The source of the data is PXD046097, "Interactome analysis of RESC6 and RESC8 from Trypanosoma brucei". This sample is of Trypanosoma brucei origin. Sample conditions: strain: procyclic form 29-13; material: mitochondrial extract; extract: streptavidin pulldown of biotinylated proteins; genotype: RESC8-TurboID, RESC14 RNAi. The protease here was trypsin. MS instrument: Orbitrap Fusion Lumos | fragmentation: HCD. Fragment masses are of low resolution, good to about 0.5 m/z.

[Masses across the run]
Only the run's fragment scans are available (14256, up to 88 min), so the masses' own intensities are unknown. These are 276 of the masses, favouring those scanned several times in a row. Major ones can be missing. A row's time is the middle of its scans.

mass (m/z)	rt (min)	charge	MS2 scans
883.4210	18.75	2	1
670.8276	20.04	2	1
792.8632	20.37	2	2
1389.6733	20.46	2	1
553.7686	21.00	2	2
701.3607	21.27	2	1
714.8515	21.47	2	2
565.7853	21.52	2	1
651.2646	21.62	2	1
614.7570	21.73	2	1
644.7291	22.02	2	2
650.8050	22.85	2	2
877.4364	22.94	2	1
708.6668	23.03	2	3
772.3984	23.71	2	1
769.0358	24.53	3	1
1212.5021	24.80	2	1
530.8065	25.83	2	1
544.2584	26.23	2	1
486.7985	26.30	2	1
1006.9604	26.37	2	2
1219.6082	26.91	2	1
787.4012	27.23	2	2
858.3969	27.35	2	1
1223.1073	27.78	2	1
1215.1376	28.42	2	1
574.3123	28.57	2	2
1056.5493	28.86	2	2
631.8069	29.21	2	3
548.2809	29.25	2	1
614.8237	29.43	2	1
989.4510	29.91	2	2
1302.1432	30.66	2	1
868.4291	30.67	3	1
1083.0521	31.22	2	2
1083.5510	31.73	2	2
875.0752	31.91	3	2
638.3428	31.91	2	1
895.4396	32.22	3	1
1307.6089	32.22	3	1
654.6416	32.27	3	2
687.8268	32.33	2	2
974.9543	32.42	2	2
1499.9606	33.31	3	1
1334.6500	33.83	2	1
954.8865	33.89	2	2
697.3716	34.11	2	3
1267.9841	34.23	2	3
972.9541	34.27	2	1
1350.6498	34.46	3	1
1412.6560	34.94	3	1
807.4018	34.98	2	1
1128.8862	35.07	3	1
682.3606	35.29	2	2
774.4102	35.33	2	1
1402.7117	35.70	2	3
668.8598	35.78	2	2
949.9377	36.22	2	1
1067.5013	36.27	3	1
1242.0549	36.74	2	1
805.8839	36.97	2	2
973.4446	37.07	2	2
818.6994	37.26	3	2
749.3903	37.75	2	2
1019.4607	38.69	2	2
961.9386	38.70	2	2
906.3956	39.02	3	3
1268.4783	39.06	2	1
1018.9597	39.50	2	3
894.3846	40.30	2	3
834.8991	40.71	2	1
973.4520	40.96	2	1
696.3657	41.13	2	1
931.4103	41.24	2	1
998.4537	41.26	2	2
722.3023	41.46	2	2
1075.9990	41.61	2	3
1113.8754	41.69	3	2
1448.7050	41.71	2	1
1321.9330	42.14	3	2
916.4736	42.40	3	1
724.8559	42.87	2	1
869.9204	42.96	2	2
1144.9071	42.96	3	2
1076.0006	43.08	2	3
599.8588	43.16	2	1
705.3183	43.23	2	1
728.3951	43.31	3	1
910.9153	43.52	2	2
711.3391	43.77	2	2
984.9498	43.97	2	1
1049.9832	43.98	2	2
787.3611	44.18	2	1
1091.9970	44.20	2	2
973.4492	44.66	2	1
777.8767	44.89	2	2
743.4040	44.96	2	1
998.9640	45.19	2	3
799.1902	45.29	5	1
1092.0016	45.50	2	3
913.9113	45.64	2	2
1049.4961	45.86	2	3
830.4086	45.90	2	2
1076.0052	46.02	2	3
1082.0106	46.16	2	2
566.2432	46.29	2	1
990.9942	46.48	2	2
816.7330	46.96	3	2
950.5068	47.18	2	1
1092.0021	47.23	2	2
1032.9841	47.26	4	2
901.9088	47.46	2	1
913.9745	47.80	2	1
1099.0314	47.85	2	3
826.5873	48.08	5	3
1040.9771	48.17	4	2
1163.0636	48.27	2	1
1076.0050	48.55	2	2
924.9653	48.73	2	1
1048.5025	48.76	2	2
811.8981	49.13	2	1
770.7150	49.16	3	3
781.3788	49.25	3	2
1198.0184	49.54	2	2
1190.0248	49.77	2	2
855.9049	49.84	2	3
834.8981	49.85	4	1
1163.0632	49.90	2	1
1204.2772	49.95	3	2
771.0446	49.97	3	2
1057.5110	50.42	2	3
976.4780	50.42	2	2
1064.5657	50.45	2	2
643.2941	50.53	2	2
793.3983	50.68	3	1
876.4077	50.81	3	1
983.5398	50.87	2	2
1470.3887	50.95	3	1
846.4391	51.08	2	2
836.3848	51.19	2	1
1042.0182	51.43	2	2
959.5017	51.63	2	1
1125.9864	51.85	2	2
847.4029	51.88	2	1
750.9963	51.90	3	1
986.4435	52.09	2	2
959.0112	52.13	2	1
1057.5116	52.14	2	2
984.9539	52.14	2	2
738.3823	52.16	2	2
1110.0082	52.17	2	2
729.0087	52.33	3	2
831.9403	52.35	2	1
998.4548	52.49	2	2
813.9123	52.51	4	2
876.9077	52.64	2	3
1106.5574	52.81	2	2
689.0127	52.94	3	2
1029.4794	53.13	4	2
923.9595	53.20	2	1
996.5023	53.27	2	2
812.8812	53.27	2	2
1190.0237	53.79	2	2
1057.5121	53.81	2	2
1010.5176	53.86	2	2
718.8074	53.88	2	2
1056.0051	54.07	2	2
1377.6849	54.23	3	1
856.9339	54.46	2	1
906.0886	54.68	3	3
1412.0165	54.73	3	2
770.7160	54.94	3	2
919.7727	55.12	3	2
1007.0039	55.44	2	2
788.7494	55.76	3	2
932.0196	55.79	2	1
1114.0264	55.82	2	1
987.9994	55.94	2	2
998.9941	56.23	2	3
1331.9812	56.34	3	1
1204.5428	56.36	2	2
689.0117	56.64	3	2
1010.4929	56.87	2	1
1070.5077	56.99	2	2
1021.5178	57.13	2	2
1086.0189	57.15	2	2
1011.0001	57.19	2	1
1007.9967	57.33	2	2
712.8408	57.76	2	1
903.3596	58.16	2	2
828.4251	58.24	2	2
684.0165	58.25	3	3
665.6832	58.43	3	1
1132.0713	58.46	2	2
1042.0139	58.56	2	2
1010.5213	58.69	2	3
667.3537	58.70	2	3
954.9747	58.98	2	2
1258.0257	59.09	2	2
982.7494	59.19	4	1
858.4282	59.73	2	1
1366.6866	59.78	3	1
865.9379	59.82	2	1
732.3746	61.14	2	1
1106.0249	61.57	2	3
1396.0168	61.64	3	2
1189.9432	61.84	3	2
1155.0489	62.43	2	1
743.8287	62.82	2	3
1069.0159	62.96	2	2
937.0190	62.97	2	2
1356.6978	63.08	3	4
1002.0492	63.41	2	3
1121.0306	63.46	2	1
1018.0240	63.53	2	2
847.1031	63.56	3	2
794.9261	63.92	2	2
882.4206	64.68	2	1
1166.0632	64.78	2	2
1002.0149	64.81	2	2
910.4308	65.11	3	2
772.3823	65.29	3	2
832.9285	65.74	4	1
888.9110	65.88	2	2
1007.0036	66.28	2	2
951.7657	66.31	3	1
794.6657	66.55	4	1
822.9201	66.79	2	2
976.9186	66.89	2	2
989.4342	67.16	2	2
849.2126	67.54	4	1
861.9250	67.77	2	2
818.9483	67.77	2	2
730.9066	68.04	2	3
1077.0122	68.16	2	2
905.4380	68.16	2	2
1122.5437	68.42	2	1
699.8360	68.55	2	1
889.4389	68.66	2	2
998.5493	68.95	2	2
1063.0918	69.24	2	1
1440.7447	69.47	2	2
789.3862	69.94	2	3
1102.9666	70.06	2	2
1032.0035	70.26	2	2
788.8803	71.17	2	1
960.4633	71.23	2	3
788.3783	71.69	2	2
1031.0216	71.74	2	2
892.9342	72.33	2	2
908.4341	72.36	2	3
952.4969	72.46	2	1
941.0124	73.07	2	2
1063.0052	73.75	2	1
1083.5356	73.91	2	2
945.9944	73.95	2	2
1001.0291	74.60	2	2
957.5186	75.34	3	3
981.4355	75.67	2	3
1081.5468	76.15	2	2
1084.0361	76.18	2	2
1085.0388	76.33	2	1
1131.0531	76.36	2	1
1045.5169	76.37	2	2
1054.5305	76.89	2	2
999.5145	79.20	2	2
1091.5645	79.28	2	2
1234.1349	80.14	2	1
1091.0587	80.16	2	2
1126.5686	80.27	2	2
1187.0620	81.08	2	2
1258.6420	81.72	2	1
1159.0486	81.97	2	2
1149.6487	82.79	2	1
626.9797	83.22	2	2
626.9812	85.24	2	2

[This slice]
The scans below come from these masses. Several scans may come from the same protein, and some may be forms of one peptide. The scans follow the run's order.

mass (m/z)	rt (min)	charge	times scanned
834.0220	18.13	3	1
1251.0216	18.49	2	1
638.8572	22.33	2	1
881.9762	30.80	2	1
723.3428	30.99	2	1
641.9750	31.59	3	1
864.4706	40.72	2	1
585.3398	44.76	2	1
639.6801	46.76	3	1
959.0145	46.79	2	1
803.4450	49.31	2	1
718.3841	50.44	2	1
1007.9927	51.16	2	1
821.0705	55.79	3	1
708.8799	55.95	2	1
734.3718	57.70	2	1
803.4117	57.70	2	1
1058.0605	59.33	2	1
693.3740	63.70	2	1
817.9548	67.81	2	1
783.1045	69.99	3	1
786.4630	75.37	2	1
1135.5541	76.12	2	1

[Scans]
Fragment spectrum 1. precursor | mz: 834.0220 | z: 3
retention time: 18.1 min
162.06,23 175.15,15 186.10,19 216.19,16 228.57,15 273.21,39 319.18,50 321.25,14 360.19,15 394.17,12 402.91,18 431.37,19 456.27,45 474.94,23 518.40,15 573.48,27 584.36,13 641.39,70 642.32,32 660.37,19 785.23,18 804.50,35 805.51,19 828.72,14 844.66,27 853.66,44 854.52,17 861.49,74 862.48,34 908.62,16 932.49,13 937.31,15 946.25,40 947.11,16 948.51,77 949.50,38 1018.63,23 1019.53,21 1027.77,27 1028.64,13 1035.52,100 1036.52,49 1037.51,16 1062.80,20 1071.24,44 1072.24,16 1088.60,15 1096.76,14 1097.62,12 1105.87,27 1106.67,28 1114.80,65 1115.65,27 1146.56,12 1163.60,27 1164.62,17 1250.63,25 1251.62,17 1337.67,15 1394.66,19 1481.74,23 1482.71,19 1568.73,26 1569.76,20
Assignment: SGQSSYGQHSSGSSQSSGYGQHGSR
Conf.: 99%
Competing matches: nothing close
Protein: Filaggrin-2 (FLG2, Q5D862, Homo sapiens), a common contaminant
Fragment annotation:
m/z 175.15: y1
m/z 273.21: b3
m/z 319.18: y3
m/z 321.25: y6^2
m/z 360.19: b4
m/z 402.91: y7^2
m/z 431.37: y8^2
m/z 456.27: y4
m/z 474.94: y9^2
m/z 518.40: y10^2
m/z 584.36: y5
m/z 641.39: y6
m/z 642.32: y6 13C
m/z 660.37: b14-18^2 or y13-18^2
m/z 785.23: y16^2
m/z 804.50: y7
m/z 805.51: y7 13C
m/z 844.66: y17-18^2
m/z 853.66: y17^2
m/z 861.49: y8
m/z 862.48: y8 13C
m/z 908.62: y18-18^2
m/z 932.49: b9
m/z 946.25: y19^2
m/z 948.51: y9
m/z 949.50: y9 13C
m/z 1018.63: y20-18^2 or y10-17
m/z 1027.77: y20^2
m/z 1035.52: y10
m/z 1036.52: y10 13C
m/z 1071.24: y21^2
m/z 1088.60: b11-18
m/z 1106.67: b11
m/z 1114.80: y22^2
m/z 1146.56: y11-17 or b12-17
m/z 1250.63: y12 or b13
m/z 1337.67: y13 or b14
m/z 1394.66: y14
m/z 1481.74: y15
m/z 1482.71: y15 13C
m/z 1568.73: y16
m/z 1569.76: y16 13C

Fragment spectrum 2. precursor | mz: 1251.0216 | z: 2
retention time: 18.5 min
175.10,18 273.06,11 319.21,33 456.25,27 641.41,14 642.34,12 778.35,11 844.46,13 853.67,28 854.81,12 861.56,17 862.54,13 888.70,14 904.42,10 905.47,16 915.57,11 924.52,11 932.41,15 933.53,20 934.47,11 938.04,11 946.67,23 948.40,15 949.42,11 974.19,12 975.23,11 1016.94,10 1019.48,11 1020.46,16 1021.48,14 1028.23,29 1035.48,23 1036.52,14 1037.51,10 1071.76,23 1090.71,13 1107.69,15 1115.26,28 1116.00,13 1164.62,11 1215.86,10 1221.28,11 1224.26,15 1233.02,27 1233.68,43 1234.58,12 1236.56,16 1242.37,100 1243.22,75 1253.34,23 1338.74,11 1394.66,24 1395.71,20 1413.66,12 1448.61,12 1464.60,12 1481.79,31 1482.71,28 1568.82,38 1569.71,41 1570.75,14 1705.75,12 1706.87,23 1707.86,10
Compared with scan 1, the neutral mass is about 0.98 Da heavier. Recurring here: scan 1's y4, y6, y8, y9, y10, y19^2, y20^2 and y22^2.
Assignment: SGQSSYGQHSSGSSQ(deam)SSGYGQHGSR
Conf.: 65%
Competing matches: SGQSSYGQHSSGSSQSSGYGQ(deam)HGSR [20%]; SGQSSYGQ(deam)HSSGSSQSSGYGQHGSR [5%]
Same sequence; the site is what is uncertain.
Protein: Filaggrin-2 (FLG2, Q5D862, Homo sapiens), a common contaminant
Fragment annotation for the leading candidate:
m/z 175.10: y1
m/z 273.06: b3
m/z 319.21: y3
m/z 456.25: y4
m/z 641.41: y6
m/z 778.35: b8-17
m/z 844.46: y8-17
m/z 861.56: y8
m/z 904.42: a9
m/z 932.41: b9
m/z 946.67: y19^2
m/z 948.40: y9
m/z 949.42: y9 13C
m/z 1019.48: b10
m/z 1028.23: y20^2
m/z 1035.48: y10
m/z 1036.52: y10 13C
m/z 1071.76: y21^2
m/z 1115.26: y22^2
m/z 1164.62: y11
m/z 1242.37: precursor-18^2
m/z 1338.74: y13
m/z 1448.61: b15-18
m/z 1482.71: y15
m/z 1569.71: y16
m/z 1570.75: y16 13C
m/z 1706.87: y17
m/z 1707.86: y17 13C

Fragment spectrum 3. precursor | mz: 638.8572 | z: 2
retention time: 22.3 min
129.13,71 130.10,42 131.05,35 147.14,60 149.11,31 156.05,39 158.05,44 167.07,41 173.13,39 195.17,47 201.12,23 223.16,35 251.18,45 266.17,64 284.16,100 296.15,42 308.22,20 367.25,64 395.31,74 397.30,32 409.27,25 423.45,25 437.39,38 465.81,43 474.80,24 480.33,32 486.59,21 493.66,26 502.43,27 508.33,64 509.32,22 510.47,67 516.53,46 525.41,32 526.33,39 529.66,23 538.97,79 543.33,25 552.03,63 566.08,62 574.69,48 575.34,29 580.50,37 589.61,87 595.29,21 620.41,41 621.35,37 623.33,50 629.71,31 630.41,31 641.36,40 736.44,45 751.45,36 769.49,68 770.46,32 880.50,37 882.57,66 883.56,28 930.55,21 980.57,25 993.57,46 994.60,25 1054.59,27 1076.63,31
Assignment: VTGHLKDELHK
Conf.: 99%
Competing matches: nothing close
Protein: Malate dehydrogenase (Tb10.70.5110, Q38BY9)
Fragment annotation:
m/z 129.13: y1-18
m/z 147.14: y1
m/z 173.13: a2
m/z 201.12: b2
m/z 266.17: y2-18
m/z 284.16: y2
m/z 395.31: b4
m/z 397.30: y3
m/z 508.33: b5
m/z 510.47: y8^2
m/z 526.33: y4
m/z 538.97: y9^2
m/z 589.61: y10^2
m/z 629.71: precursor-18^2
m/z 641.36: y5
m/z 751.45: b7
m/z 769.49: y6
m/z 770.46: y6 13C
m/z 880.50: b8
m/z 882.57: y7
m/z 883.56: y7 13C
m/z 993.57: b9
m/z 994.60: b9 13C
m/z 1076.63: y9

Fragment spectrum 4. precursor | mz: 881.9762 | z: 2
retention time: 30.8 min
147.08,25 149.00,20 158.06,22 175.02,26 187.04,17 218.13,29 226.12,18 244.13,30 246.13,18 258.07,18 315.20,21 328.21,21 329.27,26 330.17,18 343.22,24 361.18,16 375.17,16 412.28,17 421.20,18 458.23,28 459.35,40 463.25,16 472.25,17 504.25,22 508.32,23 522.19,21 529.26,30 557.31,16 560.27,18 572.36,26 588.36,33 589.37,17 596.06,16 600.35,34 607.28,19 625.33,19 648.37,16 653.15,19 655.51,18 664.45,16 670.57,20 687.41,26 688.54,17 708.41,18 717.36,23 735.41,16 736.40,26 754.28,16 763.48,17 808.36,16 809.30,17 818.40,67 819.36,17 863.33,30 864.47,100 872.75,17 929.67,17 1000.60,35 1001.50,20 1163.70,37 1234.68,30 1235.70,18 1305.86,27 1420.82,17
Assignment: KDVDAAYANKVELQAK
Conf.: 99%
Competing matches: nothing close
Fragment annotation:
m/z 147.08: y1
m/z 218.13: y2
m/z 226.12: b2-18
m/z 244.13: b2
m/z 315.20: a3
m/z 328.21: y3-18
m/z 329.27: y3-17
m/z 343.22: b3
m/z 458.23: b4
m/z 459.35: y4
m/z 529.26: b5
m/z 572.36: a6
m/z 588.36: y5
m/z 589.37: y5 13C
m/z 600.35: b6
m/z 687.41: y6
m/z 735.41: a7
m/z 763.48: b7
m/z 818.40: y15^2
m/z 929.67: y8
m/z 1000.60: y9
m/z 1001.50: y9 13C
m/z 1163.70: y10
m/z 1234.68: y11
m/z 1235.70: y11 13C
m/z 1305.86: y12
m/z 1420.82: y13

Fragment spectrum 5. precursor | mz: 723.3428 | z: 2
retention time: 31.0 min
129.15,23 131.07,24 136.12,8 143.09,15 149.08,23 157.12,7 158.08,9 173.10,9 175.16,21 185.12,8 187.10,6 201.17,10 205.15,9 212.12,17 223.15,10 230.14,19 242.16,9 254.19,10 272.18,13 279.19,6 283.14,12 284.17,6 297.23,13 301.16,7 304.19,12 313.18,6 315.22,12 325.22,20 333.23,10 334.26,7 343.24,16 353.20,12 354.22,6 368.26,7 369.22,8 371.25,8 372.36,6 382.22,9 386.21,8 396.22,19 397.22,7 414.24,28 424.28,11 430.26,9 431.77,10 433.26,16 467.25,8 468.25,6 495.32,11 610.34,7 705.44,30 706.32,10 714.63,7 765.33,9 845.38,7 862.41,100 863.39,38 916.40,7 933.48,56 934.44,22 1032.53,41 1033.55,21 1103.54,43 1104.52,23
Assignment: AASIAVAPGC(cam)DEER
Conf.: 99%
Competing matches: nothing close
Protein: Uncharacterized protein (Tb08.5H5.720, Q57UI2)
Fragment annotation:
m/z 143.09: b2
m/z 157.12: y1-18
m/z 158.08: y1-17
m/z 175.16: y1
m/z 212.12: b3-18
m/z 230.14: b3
m/z 304.19: y2
m/z 315.22: a4
m/z 325.22: b4-18
m/z 343.24: b4
m/z 386.21: a5
m/z 396.22: b5-18
m/z 414.24: b5
m/z 431.77: y7^2
m/z 433.26: y3
m/z 467.25: y8^2
m/z 495.32: b6-18
m/z 765.33: y6
m/z 845.38: y7-17
m/z 862.41: y7
m/z 863.39: y7 13C
m/z 916.40: y8-17
m/z 933.48: y8
m/z 934.44: y8 13C
m/z 1032.53: y9
m/z 1033.55: y9 13C
m/z 1103.54: y10
m/z 1104.52: y10 13C

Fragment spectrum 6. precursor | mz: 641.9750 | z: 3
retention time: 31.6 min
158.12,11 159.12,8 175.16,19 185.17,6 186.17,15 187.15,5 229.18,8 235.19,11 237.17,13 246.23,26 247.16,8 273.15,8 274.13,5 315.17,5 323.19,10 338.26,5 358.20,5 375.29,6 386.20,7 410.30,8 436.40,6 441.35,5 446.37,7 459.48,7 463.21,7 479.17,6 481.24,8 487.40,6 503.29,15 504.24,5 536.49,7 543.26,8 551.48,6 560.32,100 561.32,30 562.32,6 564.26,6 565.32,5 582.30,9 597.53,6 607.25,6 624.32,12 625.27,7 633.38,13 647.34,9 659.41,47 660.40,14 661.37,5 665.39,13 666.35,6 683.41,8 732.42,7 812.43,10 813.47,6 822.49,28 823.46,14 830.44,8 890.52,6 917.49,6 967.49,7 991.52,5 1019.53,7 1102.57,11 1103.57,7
Assignment: unassigned

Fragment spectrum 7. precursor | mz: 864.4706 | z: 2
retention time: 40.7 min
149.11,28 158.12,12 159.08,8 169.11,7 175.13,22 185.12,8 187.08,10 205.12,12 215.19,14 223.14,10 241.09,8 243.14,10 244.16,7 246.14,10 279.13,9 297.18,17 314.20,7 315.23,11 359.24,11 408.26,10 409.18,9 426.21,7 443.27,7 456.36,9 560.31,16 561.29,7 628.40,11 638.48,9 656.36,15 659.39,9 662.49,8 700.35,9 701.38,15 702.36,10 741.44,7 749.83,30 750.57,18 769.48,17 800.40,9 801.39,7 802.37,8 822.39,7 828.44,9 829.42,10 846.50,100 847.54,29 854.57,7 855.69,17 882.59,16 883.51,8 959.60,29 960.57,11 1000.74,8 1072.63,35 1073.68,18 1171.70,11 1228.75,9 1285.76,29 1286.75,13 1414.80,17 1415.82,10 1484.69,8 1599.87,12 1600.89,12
Assignment: KGQEGGVLLPSSSEALR
Conf.: 99%
Competing matches: nothing close
Protein: Uncharacterized protein (Tb08.5H5.720, Q57UI2)
Fragment annotation:
m/z 158.12: a2 or y1-17
m/z 169.11: b2-17
m/z 175.13: y1
m/z 297.18: b3-17
m/z 314.20: b3
m/z 359.24: y3
m/z 426.21: b4-17
m/z 443.27: b4
m/z 628.40: a7
m/z 638.48: b7-18
m/z 656.36: b7
m/z 662.49: y6
m/z 741.44: a8
m/z 769.48: b8
m/z 800.40: y16^2
m/z 828.44: y8-18
m/z 829.42: y8-17
m/z 846.50: y8
m/z 847.54: y8 13C
m/z 854.57: a9
m/z 855.69: precursor-18^2
m/z 882.59: b9
m/z 883.51: b9 13C
m/z 959.60: y9
m/z 960.57: y9 13C
m/z 1072.63: y10
m/z 1073.68: y10 13C
m/z 1171.70: y11
m/z 1228.75: y12
m/z 1285.76: y13
m/z 1286.75: y13 13C
m/z 1414.80: y14
m/z 1415.82: y14 13C
m/z 1599.87: y16
m/z 1600.89: y16 13C

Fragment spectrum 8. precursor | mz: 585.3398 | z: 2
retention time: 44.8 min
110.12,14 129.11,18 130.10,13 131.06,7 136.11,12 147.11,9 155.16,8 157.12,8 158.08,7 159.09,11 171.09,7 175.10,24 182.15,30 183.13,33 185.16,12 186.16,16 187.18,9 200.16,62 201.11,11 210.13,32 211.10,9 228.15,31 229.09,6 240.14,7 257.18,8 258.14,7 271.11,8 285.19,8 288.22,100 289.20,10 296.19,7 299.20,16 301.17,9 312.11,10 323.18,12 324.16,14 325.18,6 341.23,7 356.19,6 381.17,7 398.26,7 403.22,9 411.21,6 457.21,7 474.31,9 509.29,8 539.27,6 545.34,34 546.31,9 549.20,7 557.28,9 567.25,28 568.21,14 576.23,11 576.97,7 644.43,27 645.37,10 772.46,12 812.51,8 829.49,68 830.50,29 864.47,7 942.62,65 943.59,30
Assignment: unassigned

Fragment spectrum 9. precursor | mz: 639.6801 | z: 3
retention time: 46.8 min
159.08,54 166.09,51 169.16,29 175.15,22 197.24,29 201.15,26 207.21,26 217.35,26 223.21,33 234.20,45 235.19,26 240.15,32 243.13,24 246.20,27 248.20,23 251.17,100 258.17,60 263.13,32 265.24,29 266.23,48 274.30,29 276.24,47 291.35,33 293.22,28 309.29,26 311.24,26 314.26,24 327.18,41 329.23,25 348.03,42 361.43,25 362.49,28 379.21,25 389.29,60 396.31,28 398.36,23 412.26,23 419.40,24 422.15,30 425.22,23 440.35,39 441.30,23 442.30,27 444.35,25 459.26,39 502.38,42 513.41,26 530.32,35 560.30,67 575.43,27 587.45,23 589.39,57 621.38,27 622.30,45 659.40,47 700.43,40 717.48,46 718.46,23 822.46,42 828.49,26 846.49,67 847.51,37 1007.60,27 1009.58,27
Assignment: IHKPVFDAYEQSLLEK
Conf.: 99%
Competing matches: nothing close
Protein: Malate dehydrogenase (Tb10.70.5110, Q38BY9)
Fragment annotation:
m/z 223.21: a2
m/z 251.17: b2
m/z 276.24: y2
m/z 379.21: b3
m/z 389.29: y3
m/z 419.40: b7^2
m/z 502.38: y4
m/z 575.43: b5
m/z 589.39: y5
m/z 717.48: y6
m/z 718.46: y6 13C
m/z 828.49: y7-18
m/z 846.49: y7
m/z 847.51: y7 13C
m/z 1009.58: y8

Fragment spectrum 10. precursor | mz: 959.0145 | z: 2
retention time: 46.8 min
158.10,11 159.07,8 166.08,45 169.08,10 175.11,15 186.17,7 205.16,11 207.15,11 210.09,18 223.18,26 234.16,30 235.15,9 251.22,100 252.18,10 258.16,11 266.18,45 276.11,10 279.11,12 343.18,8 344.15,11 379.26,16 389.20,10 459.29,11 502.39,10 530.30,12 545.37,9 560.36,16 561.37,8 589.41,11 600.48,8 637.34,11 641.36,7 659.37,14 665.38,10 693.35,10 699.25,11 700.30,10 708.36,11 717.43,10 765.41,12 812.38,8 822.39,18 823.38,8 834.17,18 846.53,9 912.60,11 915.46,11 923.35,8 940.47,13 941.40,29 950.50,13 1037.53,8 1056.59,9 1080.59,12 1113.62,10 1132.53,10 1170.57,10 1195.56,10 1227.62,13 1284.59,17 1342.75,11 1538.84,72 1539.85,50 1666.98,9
Same neutral mass as scan 9, at another charge and at about the same time. The peaks in common include that scan's b2, b3, y2, y3, y4, y5, y6 and y7.
Assignment: IHKPVFDAYEQSLLEK
Conf.: 99%
Competing matches: nothing close
Protein: Malate dehydrogenase (Tb10.70.5110, Q38BY9)
Fragment annotation:
m/z 223.18: a2
m/z 251.22: b2
m/z 258.16: y2-18
m/z 276.11: y2
m/z 379.26: b3
m/z 389.20: y3
m/z 459.29: b4-17
m/z 502.39: y4
m/z 589.41: y5
m/z 717.43: y6
m/z 834.17: y14^2
m/z 846.53: y7
m/z 1080.59: y9
m/z 1195.56: y10
m/z 1342.75: y11
m/z 1538.84: y13
m/z 1539.85: y13 13C
m/z 1666.98: y14

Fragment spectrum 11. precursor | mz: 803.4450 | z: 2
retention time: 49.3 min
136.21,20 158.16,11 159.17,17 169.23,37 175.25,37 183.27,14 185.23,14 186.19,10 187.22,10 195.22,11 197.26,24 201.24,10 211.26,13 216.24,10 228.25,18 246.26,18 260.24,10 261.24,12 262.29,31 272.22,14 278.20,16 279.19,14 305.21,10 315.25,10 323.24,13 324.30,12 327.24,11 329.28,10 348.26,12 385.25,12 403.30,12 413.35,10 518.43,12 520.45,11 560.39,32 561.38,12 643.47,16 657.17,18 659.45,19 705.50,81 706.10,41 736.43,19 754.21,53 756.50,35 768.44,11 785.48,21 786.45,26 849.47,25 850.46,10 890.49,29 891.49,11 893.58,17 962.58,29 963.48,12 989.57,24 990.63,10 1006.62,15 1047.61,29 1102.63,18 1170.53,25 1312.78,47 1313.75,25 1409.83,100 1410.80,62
Assignment: VPPPLLVSC(cam)GVSQPR
Conf.: 99%
Competing matches: nothing close
Protein: REH2 DRSM domain-containing protein (Tb03.26J7.370, Q580M1)
Fragment annotation:
m/z 158.16: y1-17
m/z 169.23: a2
m/z 175.25: y1
m/z 197.26: b2
m/z 272.22: y2
m/z 643.47: y6
m/z 657.17: y12^2
m/z 705.50: y13^2
m/z 754.21: y14^2
m/z 785.48: y7-18 or b8-18
m/z 786.45: y7-17
m/z 890.49: y8
m/z 891.49: y8 13C
m/z 989.57: y9
m/z 990.63: y9 13C
m/z 1102.63: y10
m/z 1312.78: y12
m/z 1313.75: y12 13C
m/z 1409.83: y13
m/z 1410.80: y13 13C

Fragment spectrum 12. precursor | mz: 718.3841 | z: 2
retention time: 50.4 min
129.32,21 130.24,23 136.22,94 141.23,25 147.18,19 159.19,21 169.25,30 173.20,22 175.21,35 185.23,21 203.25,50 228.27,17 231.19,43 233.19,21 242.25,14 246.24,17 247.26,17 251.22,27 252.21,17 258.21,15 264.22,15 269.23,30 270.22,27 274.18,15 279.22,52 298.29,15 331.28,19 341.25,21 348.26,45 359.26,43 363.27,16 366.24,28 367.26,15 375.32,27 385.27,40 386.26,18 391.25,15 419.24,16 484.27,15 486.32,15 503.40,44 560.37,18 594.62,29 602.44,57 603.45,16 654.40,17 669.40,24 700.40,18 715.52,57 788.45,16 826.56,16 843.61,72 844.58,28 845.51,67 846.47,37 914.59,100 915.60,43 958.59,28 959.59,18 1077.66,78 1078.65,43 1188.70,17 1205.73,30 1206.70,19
Assignment: TEQYAQLVQSLR
Conf.: 99%
Competing matches: nothing close
Protein: REH2 DRSM domain-containing protein (Tb03.26J7.370, Q580M1)
Fragment annotation:
m/z 136.22: imm Y
m/z 175.21: y1
m/z 203.25: a2
m/z 231.19: b2
m/z 331.28: a3
m/z 341.25: b3-18
m/z 359.26: b3
m/z 375.32: y3
m/z 486.32: y4-17
m/z 503.40: y4
m/z 602.44: y5
m/z 715.52: y6
m/z 826.56: y7-17
m/z 843.61: y7
m/z 844.58: y7 13C
m/z 914.59: y8
m/z 915.60: y8 13C
m/z 1077.66: y9
m/z 1078.65: y9 13C
m/z 1188.70: y10-17
m/z 1205.73: y10
m/z 1206.70: y10 13C

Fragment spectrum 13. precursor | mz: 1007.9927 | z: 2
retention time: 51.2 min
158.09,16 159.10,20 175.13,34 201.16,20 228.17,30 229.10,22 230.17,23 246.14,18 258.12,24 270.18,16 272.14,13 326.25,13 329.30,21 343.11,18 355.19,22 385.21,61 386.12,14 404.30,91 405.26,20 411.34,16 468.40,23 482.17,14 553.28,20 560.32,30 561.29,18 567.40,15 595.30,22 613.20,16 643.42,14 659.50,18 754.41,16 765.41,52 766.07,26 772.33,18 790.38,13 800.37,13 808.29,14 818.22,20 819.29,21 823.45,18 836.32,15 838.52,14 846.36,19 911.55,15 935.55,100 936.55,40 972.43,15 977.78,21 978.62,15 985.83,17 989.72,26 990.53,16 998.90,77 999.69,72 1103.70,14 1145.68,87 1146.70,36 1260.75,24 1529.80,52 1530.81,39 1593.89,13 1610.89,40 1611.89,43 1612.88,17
Assignment: WAPMPGDDPLPPSTPSPPR
Conf.: 99%
Competing matches: nothing close
Protein: REH2 DRSM domain-containing protein (Tb03.26J7.370, Q580M1)
Fragment annotation:
m/z 158.09: y1-17
m/z 175.13: y1
m/z 230.17: a2
m/z 258.12: b2
m/z 272.14: y2
m/z 355.19: b3
m/z 468.40: y9^2
m/z 553.28: y5
m/z 765.41: y15^2
m/z 838.52: y8
m/z 935.55: y9
m/z 936.55: y9 13C
m/z 998.90: precursor-18^2
m/z 1145.68: y11
m/z 1146.70: y11 13C
m/z 1260.75: y12
m/z 1529.80: y15
m/z 1530.81: y15 13C

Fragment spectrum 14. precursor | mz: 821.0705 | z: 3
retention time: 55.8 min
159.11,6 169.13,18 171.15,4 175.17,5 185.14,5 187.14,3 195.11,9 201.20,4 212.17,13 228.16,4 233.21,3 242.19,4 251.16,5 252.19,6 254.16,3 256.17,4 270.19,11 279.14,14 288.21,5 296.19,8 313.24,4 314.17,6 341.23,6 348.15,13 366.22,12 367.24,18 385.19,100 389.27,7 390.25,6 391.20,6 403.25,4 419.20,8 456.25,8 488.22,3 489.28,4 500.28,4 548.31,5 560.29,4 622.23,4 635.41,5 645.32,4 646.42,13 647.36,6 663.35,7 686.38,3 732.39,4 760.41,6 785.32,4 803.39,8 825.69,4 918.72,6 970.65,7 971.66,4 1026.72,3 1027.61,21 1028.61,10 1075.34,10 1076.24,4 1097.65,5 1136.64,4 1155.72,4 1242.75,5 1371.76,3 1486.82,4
Assignment: NPTPSEWYDESKGPLNPNFLR
Conf.: 99%
Competing matches: nothing close
Protein: Uncharacterized protein (Tb05.45E22.420, Q57Z37)
Fragment annotation:
m/z 159.11: imm W
m/z 175.17: y1
m/z 195.11: b2-17
m/z 212.17: b2
m/z 270.19: y2-18
m/z 288.21: y2
m/z 296.19: b3-17
m/z 313.24: b3
m/z 646.42: y5
m/z 647.36: y5 13C
m/z 686.38: y12^2
m/z 760.41: y6
m/z 825.69: y14^2
m/z 918.72: y15^2
m/z 970.65: y8
m/z 971.66: y8 13C
m/z 1026.72: y17^2
m/z 1027.61: y9
m/z 1028.61: y9 13C
m/z 1075.34: y18^2
m/z 1155.72: y10
m/z 1242.75: y11
m/z 1371.76: y12
m/z 1486.82: y13

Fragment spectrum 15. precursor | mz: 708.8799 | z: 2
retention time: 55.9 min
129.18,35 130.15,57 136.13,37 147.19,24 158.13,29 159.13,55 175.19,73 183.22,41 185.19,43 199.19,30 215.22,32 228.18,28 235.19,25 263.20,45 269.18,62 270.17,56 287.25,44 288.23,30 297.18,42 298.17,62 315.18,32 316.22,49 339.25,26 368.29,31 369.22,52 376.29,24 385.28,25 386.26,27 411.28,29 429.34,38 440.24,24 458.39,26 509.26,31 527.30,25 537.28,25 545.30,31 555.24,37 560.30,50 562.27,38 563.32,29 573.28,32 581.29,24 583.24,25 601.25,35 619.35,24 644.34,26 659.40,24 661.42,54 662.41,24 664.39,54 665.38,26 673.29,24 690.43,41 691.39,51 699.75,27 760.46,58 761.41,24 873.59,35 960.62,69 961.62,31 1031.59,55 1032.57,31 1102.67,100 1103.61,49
Assignment: QWAASLVVC(cam)NLR
Conf.: 99%
Competing matches: nothing close
Protein: Uncharacterized protein (Tb08.5H5.720, Q57UI2)
Fragment annotation:
m/z 158.13: y1-17
m/z 159.13: imm W
m/z 175.19: y1
m/z 287.25: a2
m/z 288.23: y2
m/z 297.18: b2-18
m/z 298.17: b2-17
m/z 315.18: b2
m/z 369.22: b3-17
m/z 385.28: y3-17
m/z 386.26: b3
m/z 440.24: b4-17
m/z 527.30: b5-17
m/z 562.27: y4
m/z 644.34: y5-17
m/z 661.42: y5
m/z 662.41: y5 13C
m/z 699.75: precursor-18^2
m/z 760.46: y6
m/z 761.41: y6 13C
m/z 873.59: y7
m/z 960.62: y8
m/z 961.62: y8 13C
m/z 1031.59: y9
m/z 1032.57: y9 13C
m/z 1102.67: y10
m/z 1103.61: y10 13C

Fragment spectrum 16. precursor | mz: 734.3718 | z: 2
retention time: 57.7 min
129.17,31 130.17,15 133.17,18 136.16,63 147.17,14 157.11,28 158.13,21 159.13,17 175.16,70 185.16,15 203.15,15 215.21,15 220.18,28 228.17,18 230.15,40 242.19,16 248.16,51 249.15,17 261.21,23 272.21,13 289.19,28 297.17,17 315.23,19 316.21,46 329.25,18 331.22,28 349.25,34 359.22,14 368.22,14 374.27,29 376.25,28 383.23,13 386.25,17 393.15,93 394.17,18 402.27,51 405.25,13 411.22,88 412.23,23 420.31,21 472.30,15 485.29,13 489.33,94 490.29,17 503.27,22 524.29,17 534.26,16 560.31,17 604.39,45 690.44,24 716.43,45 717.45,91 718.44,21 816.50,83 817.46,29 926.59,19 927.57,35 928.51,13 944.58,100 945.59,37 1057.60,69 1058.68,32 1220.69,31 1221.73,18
Assignment: C(cam)SYLQVLDLSNR
Conf.: 99%
Competing matches: nothing close
Protein: Uncharacterized protein (Tb08.5H5.720, Q57UI2)
Fragment annotation:
m/z 133.17: a1
m/z 136.16: imm Y
m/z 157.11: y1-18
m/z 175.16: y1
m/z 220.18: a2
m/z 230.15: b2-18
m/z 248.16: b2
m/z 272.21: y2-17
m/z 289.19: y2
m/z 359.22: y3-17 or y6^2
m/z 376.25: y3
m/z 383.23: a3
m/z 393.15: b3-18
m/z 394.17: b3-18 13C
m/z 411.22: b3
m/z 412.23: b3 13C
m/z 472.30: y4-17
m/z 489.33: y4
m/z 490.29: y4 13C
m/z 524.29: b4
m/z 604.39: y5
m/z 717.45: y6
m/z 718.44: y6 13C
m/z 816.50: y7
m/z 817.46: y7 13C
m/z 926.59: y8-18
m/z 944.58: y8
m/z 945.59: y8 13C
m/z 1057.60: y9
m/z 1058.68: y9 13C
m/z 1220.69: y10
m/z 1221.73: y10 13C

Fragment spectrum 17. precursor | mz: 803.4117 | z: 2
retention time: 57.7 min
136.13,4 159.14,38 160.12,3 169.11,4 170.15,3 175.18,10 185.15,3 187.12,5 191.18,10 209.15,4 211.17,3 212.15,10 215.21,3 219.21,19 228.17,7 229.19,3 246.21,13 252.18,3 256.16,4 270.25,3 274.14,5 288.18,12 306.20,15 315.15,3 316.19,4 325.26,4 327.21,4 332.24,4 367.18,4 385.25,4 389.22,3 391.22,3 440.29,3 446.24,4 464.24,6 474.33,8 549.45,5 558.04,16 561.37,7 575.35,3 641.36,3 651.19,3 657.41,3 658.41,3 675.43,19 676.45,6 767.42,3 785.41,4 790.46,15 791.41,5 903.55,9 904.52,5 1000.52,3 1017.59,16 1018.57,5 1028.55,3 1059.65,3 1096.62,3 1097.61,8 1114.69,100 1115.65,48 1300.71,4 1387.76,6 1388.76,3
Assignment: FASWPNLDNSSVLR
Conf.: 99%
Competing matches: nothing close
Protein: Uncharacterized protein (Tb08.5H5.720, Q57UI2)
Fragment annotation:
m/z 159.14: imm W
m/z 175.18: y1
m/z 191.18: a2
m/z 219.21: b2
m/z 270.25: y2-18
m/z 288.18: b3-18 or y2
m/z 306.20: b3
m/z 464.24: a4
m/z 558.04: y10^2
m/z 657.41: y6-18
m/z 675.43: y6
m/z 676.45: y6 13C
m/z 790.46: y7
m/z 791.41: y7 13C
m/z 903.55: y8
m/z 904.52: y8 13C
m/z 1000.52: y9-17
m/z 1017.59: y9
m/z 1018.57: y9 13C
m/z 1028.55: b9-17
m/z 1096.62: y10-18
m/z 1097.61: y10-17
m/z 1114.69: y10
m/z 1115.65: y10 13C
m/z 1387.76: y12
m/z 1388.76: y12 13C

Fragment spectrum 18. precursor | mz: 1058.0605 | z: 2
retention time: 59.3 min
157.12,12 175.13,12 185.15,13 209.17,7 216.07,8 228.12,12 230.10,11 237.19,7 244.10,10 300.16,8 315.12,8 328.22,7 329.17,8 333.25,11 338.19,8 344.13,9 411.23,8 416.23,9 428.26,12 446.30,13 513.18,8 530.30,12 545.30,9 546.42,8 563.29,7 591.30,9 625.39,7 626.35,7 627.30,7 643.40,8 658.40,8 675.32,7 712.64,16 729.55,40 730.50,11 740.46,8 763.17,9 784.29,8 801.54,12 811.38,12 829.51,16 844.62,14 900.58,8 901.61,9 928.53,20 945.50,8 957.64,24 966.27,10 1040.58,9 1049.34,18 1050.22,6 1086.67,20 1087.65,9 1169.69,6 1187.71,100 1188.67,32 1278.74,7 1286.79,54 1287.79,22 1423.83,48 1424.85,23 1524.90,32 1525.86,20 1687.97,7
Assignment: AIENYTHVTELDALVLSAR
Conf.: 99%
Competing matches: nothing close
Protein: REH2 DRSM domain-containing protein (Tb03.26J7.370, Q580M1)
Fragment annotation:
m/z 157.12: y1-18 or a2
m/z 175.13: y1
m/z 185.15: b2
m/z 228.12: y2-18
m/z 333.25: y3
m/z 411.23: b4-17
m/z 428.26: b4
m/z 446.30: y4
m/z 545.30: y5
m/z 563.29: a5
m/z 591.30: b5
m/z 658.40: y6
m/z 675.32: b6-17
m/z 712.64: y13^2
m/z 729.55: y7
m/z 730.50: y7 13C
m/z 763.17: y14^2
m/z 801.54: a7
m/z 811.38: b7-18
m/z 829.51: b7
m/z 844.62: y8 or y15^2
m/z 900.58: a8
m/z 901.61: y16^2
m/z 928.53: b8
m/z 957.64: y9
m/z 966.27: y17^2
m/z 1049.34: precursor-18^2
m/z 1086.67: y10
m/z 1087.65: y10 13C
m/z 1169.69: y11-18
m/z 1187.71: y11
m/z 1188.67: y11 13C
m/z 1286.79: y12
m/z 1287.79: y12 13C
m/z 1423.83: y13
m/z 1424.85: y13 13C
m/z 1524.90: y14
m/z 1525.86: y14 13C
m/z 1687.97: y15

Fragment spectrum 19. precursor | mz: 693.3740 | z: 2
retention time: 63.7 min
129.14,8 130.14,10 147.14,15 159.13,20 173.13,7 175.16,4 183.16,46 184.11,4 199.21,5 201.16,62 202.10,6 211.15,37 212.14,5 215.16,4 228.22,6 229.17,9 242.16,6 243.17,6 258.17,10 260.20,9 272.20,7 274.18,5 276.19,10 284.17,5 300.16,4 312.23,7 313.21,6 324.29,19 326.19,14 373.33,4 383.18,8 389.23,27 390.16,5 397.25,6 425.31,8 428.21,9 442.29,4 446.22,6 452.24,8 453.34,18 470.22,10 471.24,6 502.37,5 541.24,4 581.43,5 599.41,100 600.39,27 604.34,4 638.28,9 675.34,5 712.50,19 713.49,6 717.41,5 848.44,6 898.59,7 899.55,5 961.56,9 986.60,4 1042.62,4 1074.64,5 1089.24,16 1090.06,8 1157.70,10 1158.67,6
Assignment: EVDGSWIPILEK
Conf.: 99%
Competing matches: nothing close
Protein: 2-oxoglutarate dehydrogenase subunit, putative (Tb11.47.0004, Q387A7)
Fragment annotation:
m/z 129.14: y1-18
m/z 130.14: y1-17
m/z 147.14: y1
m/z 159.13: imm W
m/z 201.16: a2
m/z 211.15: b2-18
m/z 229.17: b2
m/z 258.17: y2-18
m/z 276.19: y2
m/z 326.19: b3-18
m/z 373.33: a4
m/z 383.18: b4-18
m/z 389.23: y3
m/z 390.16: y3 13C
m/z 470.22: b5-18
m/z 502.37: y4
m/z 581.43: y5-18
m/z 599.41: y5
m/z 600.39: y5 13C
m/z 712.50: y6
m/z 713.49: y6 13C
m/z 898.59: y7
m/z 899.55: y7 13C
m/z 1042.62: y9
m/z 1157.70: y10
m/z 1158.67: y10 13C

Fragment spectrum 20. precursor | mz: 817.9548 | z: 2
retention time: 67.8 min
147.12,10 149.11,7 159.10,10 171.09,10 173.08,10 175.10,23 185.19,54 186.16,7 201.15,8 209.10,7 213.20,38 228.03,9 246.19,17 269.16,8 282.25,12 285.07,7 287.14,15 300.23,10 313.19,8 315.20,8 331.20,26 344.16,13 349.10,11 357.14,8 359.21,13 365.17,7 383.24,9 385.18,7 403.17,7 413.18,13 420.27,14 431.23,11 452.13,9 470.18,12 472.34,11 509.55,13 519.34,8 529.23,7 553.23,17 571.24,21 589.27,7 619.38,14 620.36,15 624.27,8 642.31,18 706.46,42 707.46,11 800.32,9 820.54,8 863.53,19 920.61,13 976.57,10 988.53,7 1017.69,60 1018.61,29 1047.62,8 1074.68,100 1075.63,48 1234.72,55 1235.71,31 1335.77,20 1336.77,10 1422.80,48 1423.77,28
Assignment: VLSTC(cam)GPTLSFLLAR
Conf.: 99%
Competing matches: nothing close
Protein: Uncharacterized protein (Tb08.5H5.720, Q57UI2)
Fragment annotation:
m/z 175.10: y1
m/z 185.19: a2
m/z 213.20: b2
m/z 246.19: y2
m/z 282.25: b3-18
m/z 300.23: b3
m/z 359.21: y3
m/z 383.24: b4-18
m/z 472.34: y4
m/z 509.55: y9^2
m/z 619.38: y5
m/z 706.46: y6
m/z 707.46: y6 13C
m/z 920.61: y8
m/z 988.53: a10
m/z 1017.69: y9
m/z 1018.61: y9 13C
m/z 1074.68: y10
m/z 1075.63: y10 13C
m/z 1234.72: y11
m/z 1235.71: y11 13C
m/z 1335.77: y12
m/z 1336.77: y12 13C
m/z 1422.80: y13
m/z 1423.77: y13 13C

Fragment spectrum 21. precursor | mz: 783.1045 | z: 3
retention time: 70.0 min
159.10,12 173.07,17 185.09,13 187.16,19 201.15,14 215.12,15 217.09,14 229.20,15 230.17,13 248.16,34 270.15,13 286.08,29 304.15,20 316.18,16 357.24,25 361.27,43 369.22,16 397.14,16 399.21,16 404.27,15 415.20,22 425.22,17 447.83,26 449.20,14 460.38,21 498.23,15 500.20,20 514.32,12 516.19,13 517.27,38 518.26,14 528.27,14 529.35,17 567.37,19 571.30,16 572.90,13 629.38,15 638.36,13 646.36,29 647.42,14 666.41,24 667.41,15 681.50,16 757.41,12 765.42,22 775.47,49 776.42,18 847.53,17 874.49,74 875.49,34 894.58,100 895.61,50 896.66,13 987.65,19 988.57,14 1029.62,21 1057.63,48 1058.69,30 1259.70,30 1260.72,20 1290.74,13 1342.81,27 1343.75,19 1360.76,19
Assignment: SLRPLVDLYSDTLVEEGVLTK
Conf.: 99%
Competing matches: nothing close
Protein: 2-oxoglutarate dehydrogenase subunit, putative (Tb11.47.0004, Q387A7)
Fragment annotation:
m/z 173.07: a2
m/z 201.15: b2
m/z 248.16: y2
m/z 357.24: b3
m/z 361.27: y3
m/z 447.83: b8^2
m/z 460.38: y4
m/z 517.27: y5
m/z 518.26: y5 13C
m/z 529.35: b9^2
m/z 567.37: b5
m/z 572.90: b10^2
m/z 629.38: y6-17
m/z 646.36: y6
m/z 647.42: y6 13C
m/z 666.41: b6
m/z 757.41: y7-18
m/z 775.47: y7
m/z 776.42: y7 13C
m/z 874.49: y8
m/z 875.49: y8 13C
m/z 894.58: b8
m/z 895.61: b8 13C
m/z 987.65: y9
m/z 988.57: y9 13C
m/z 1029.62: a9
m/z 1057.63: b9
m/z 1058.69: b9 13C
m/z 1259.70: b11
m/z 1260.72: b11 13C
m/z 1290.74: y12
m/z 1360.76: b12

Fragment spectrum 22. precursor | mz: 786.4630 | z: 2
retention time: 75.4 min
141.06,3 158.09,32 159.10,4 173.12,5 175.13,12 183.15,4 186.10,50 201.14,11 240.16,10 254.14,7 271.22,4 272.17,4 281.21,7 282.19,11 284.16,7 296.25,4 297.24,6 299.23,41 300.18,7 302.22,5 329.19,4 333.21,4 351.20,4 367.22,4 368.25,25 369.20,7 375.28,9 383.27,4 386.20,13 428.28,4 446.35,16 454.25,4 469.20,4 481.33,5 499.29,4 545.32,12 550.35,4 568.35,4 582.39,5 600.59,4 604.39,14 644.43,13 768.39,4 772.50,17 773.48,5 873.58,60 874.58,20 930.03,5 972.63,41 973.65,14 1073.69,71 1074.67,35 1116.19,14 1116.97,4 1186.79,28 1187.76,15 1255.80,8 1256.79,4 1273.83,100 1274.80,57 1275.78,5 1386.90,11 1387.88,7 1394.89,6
Assignment: NAISLTVTQVVASLR
Conf.: 99%
Competing matches: nothing close
Protein: Uncharacterized protein (Tb08.5H5.720, Q57UI2)
Fragment annotation:
m/z 158.09: a2
m/z 175.13: y1
m/z 186.10: b2
m/z 281.21: b3-18
m/z 282.19: b3-17
m/z 299.23: b3
m/z 368.25: b4-18
m/z 375.28: y3
m/z 386.20: b4
m/z 446.35: y4
m/z 481.33: b5-18
m/z 499.29: b5
m/z 545.32: y5
m/z 582.39: b6-18
m/z 644.43: y6
m/z 772.50: y7
m/z 773.48: y7 13C
m/z 873.58: y8
m/z 874.58: y8 13C
m/z 972.63: y9
m/z 973.65: y9 13C
m/z 1073.69: y10
m/z 1074.67: y10 13C
m/z 1186.79: y11
m/z 1187.76: y11 13C
m/z 1255.80: y12-18
m/z 1273.83: y12
m/z 1274.80: y12 13C
m/z 1386.90: y13
m/z 1387.88: y13 13C

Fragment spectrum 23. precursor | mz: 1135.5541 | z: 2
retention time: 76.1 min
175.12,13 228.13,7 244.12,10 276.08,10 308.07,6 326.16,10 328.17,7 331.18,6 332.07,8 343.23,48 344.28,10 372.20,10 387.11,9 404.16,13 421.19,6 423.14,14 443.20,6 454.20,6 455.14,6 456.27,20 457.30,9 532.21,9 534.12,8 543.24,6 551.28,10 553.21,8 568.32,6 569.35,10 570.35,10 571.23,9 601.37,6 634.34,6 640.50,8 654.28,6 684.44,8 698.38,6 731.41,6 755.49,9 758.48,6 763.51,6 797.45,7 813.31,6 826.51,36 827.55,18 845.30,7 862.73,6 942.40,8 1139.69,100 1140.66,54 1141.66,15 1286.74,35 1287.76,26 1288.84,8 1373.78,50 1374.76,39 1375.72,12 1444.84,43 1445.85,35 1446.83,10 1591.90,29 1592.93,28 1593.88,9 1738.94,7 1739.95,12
Assignment: GAQDC(cam)FFASFPTDASVLLPAR
Conf.: 99%
Competing matches: nothing close
Protein: Uncharacterized protein (Tb08.5H5.720, Q57UI2)
Fragment annotation:
m/z 175.12: y1
m/z 228.13: y2-18
m/z 326.16: y3-17
m/z 343.23: y3
m/z 372.20: b4
m/z 456.27: y4
m/z 532.21: b5
m/z 569.35: y5
m/z 755.49: y7
m/z 826.51: y8
m/z 827.55: y8 13C
m/z 1139.69: y11
m/z 1140.66: y11 13C
m/z 1286.74: y12
m/z 1287.76: y12 13C
m/z 1373.78: y13
m/z 1374.76: y13 13C
m/z 1444.84: y14
m/z 1445.85: y14 13C
m/z 1591.90: y15
m/z 1592.93: y15 13C
m/z 1738.94: y16

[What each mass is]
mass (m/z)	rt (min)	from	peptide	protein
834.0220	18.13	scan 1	SGQSSYGQHSSGSSQSSGYGQHGSR	FLG2 of Homo sapiens, a contaminant
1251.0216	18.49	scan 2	SGQSSYGQHSSGSSQ(deam)SSGYGQHGSR (site uncertain)	FLG2 of Homo sapiens, a contaminant
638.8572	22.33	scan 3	VTGHLKDELHK	Malate dehydrogenase (Q38BY9)
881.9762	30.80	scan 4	KDVDAAYANKVELQAK	-
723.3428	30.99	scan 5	AASIAVAPGC(cam)DEER	Tb08.5H5.720
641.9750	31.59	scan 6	unknown	-
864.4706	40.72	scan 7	KGQEGGVLLPSSSEALR	Tb08.5H5.720
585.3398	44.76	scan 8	unknown	-
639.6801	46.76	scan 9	IHKPVFDAYEQSLLEK	Malate dehydrogenase (Q38BY9)
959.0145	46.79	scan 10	IHKPVFDAYEQSLLEK	Malate dehydrogenase (Q38BY9)
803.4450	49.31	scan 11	VPPPLLVSC(cam)GVSQPR	Tb03.26J7.370
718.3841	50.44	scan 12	TEQYAQLVQSLR	Tb03.26J7.370
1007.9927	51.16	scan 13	WAPMPGDDPLPPSTPSPPR	Tb03.26J7.370
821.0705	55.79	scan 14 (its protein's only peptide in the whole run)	NPTPSEWYDESKGPLNPNFLR	Tb05.45E22.420 (rests on one peptide)
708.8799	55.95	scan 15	QWAASLVVC(cam)NLR	Tb08.5H5.720
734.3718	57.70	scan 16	C(cam)SYLQVLDLSNR	Tb08.5H5.720
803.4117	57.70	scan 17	FASWPNLDNSSVLR	Tb08.5H5.720
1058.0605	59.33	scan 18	AIENYTHVTELDALVLSAR	Tb03.26J7.370
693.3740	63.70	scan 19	EVDGSWIPILEK	2-oxoglutarate dehydrogenase subunit, putative (Q387A7)
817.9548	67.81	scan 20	VLSTC(cam)GPTLSFLLAR	Tb08.5H5.720
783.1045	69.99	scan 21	SLRPLVDLYSDTLVEEGVLTK	2-oxoglutarate dehydrogenase subunit, putative (Q387A7)
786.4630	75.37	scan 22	NAISLTVTQVVASLR	Tb08.5H5.720
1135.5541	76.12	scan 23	GAQDC(cam)FFASFPTDASVLLPAR	Tb08.5H5.720

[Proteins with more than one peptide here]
- Scans 3, 9 and 10: 2 peptides of Malate dehydrogenase (Tb10.70.5110, Q38BY9). These scans cover residues 61-71 and 284-299 of its 318 residues.
- Scans 5, 7, 15, 16, 17, 20, 22 and 23: 8 peptides of Uncharacterized protein (Tb08.5H5.720, Q57UI2). These scans cover residues 138-158, 556-572, 829-840, 980-993, 1039-1053, 1057-1068, 2229-2242 and 2386-2400 of its 2880 residues.
- Scans 11, 12, 13 and 18: 4 peptides of REH2 DRSM domain-containing protein (Tb03.26J7.370, Q580M1). These scans cover residues 259-277, 497-515, 1376-1387 and 1650-1664 of its 1809 residues.
- Scans 19 and 21: 2 peptides of 2-oxoglutarate dehydrogenase subunit, putative (Tb11.47.0004, Q387A7). These scans cover residues 59-70 and 505-525 of its 1008 residues.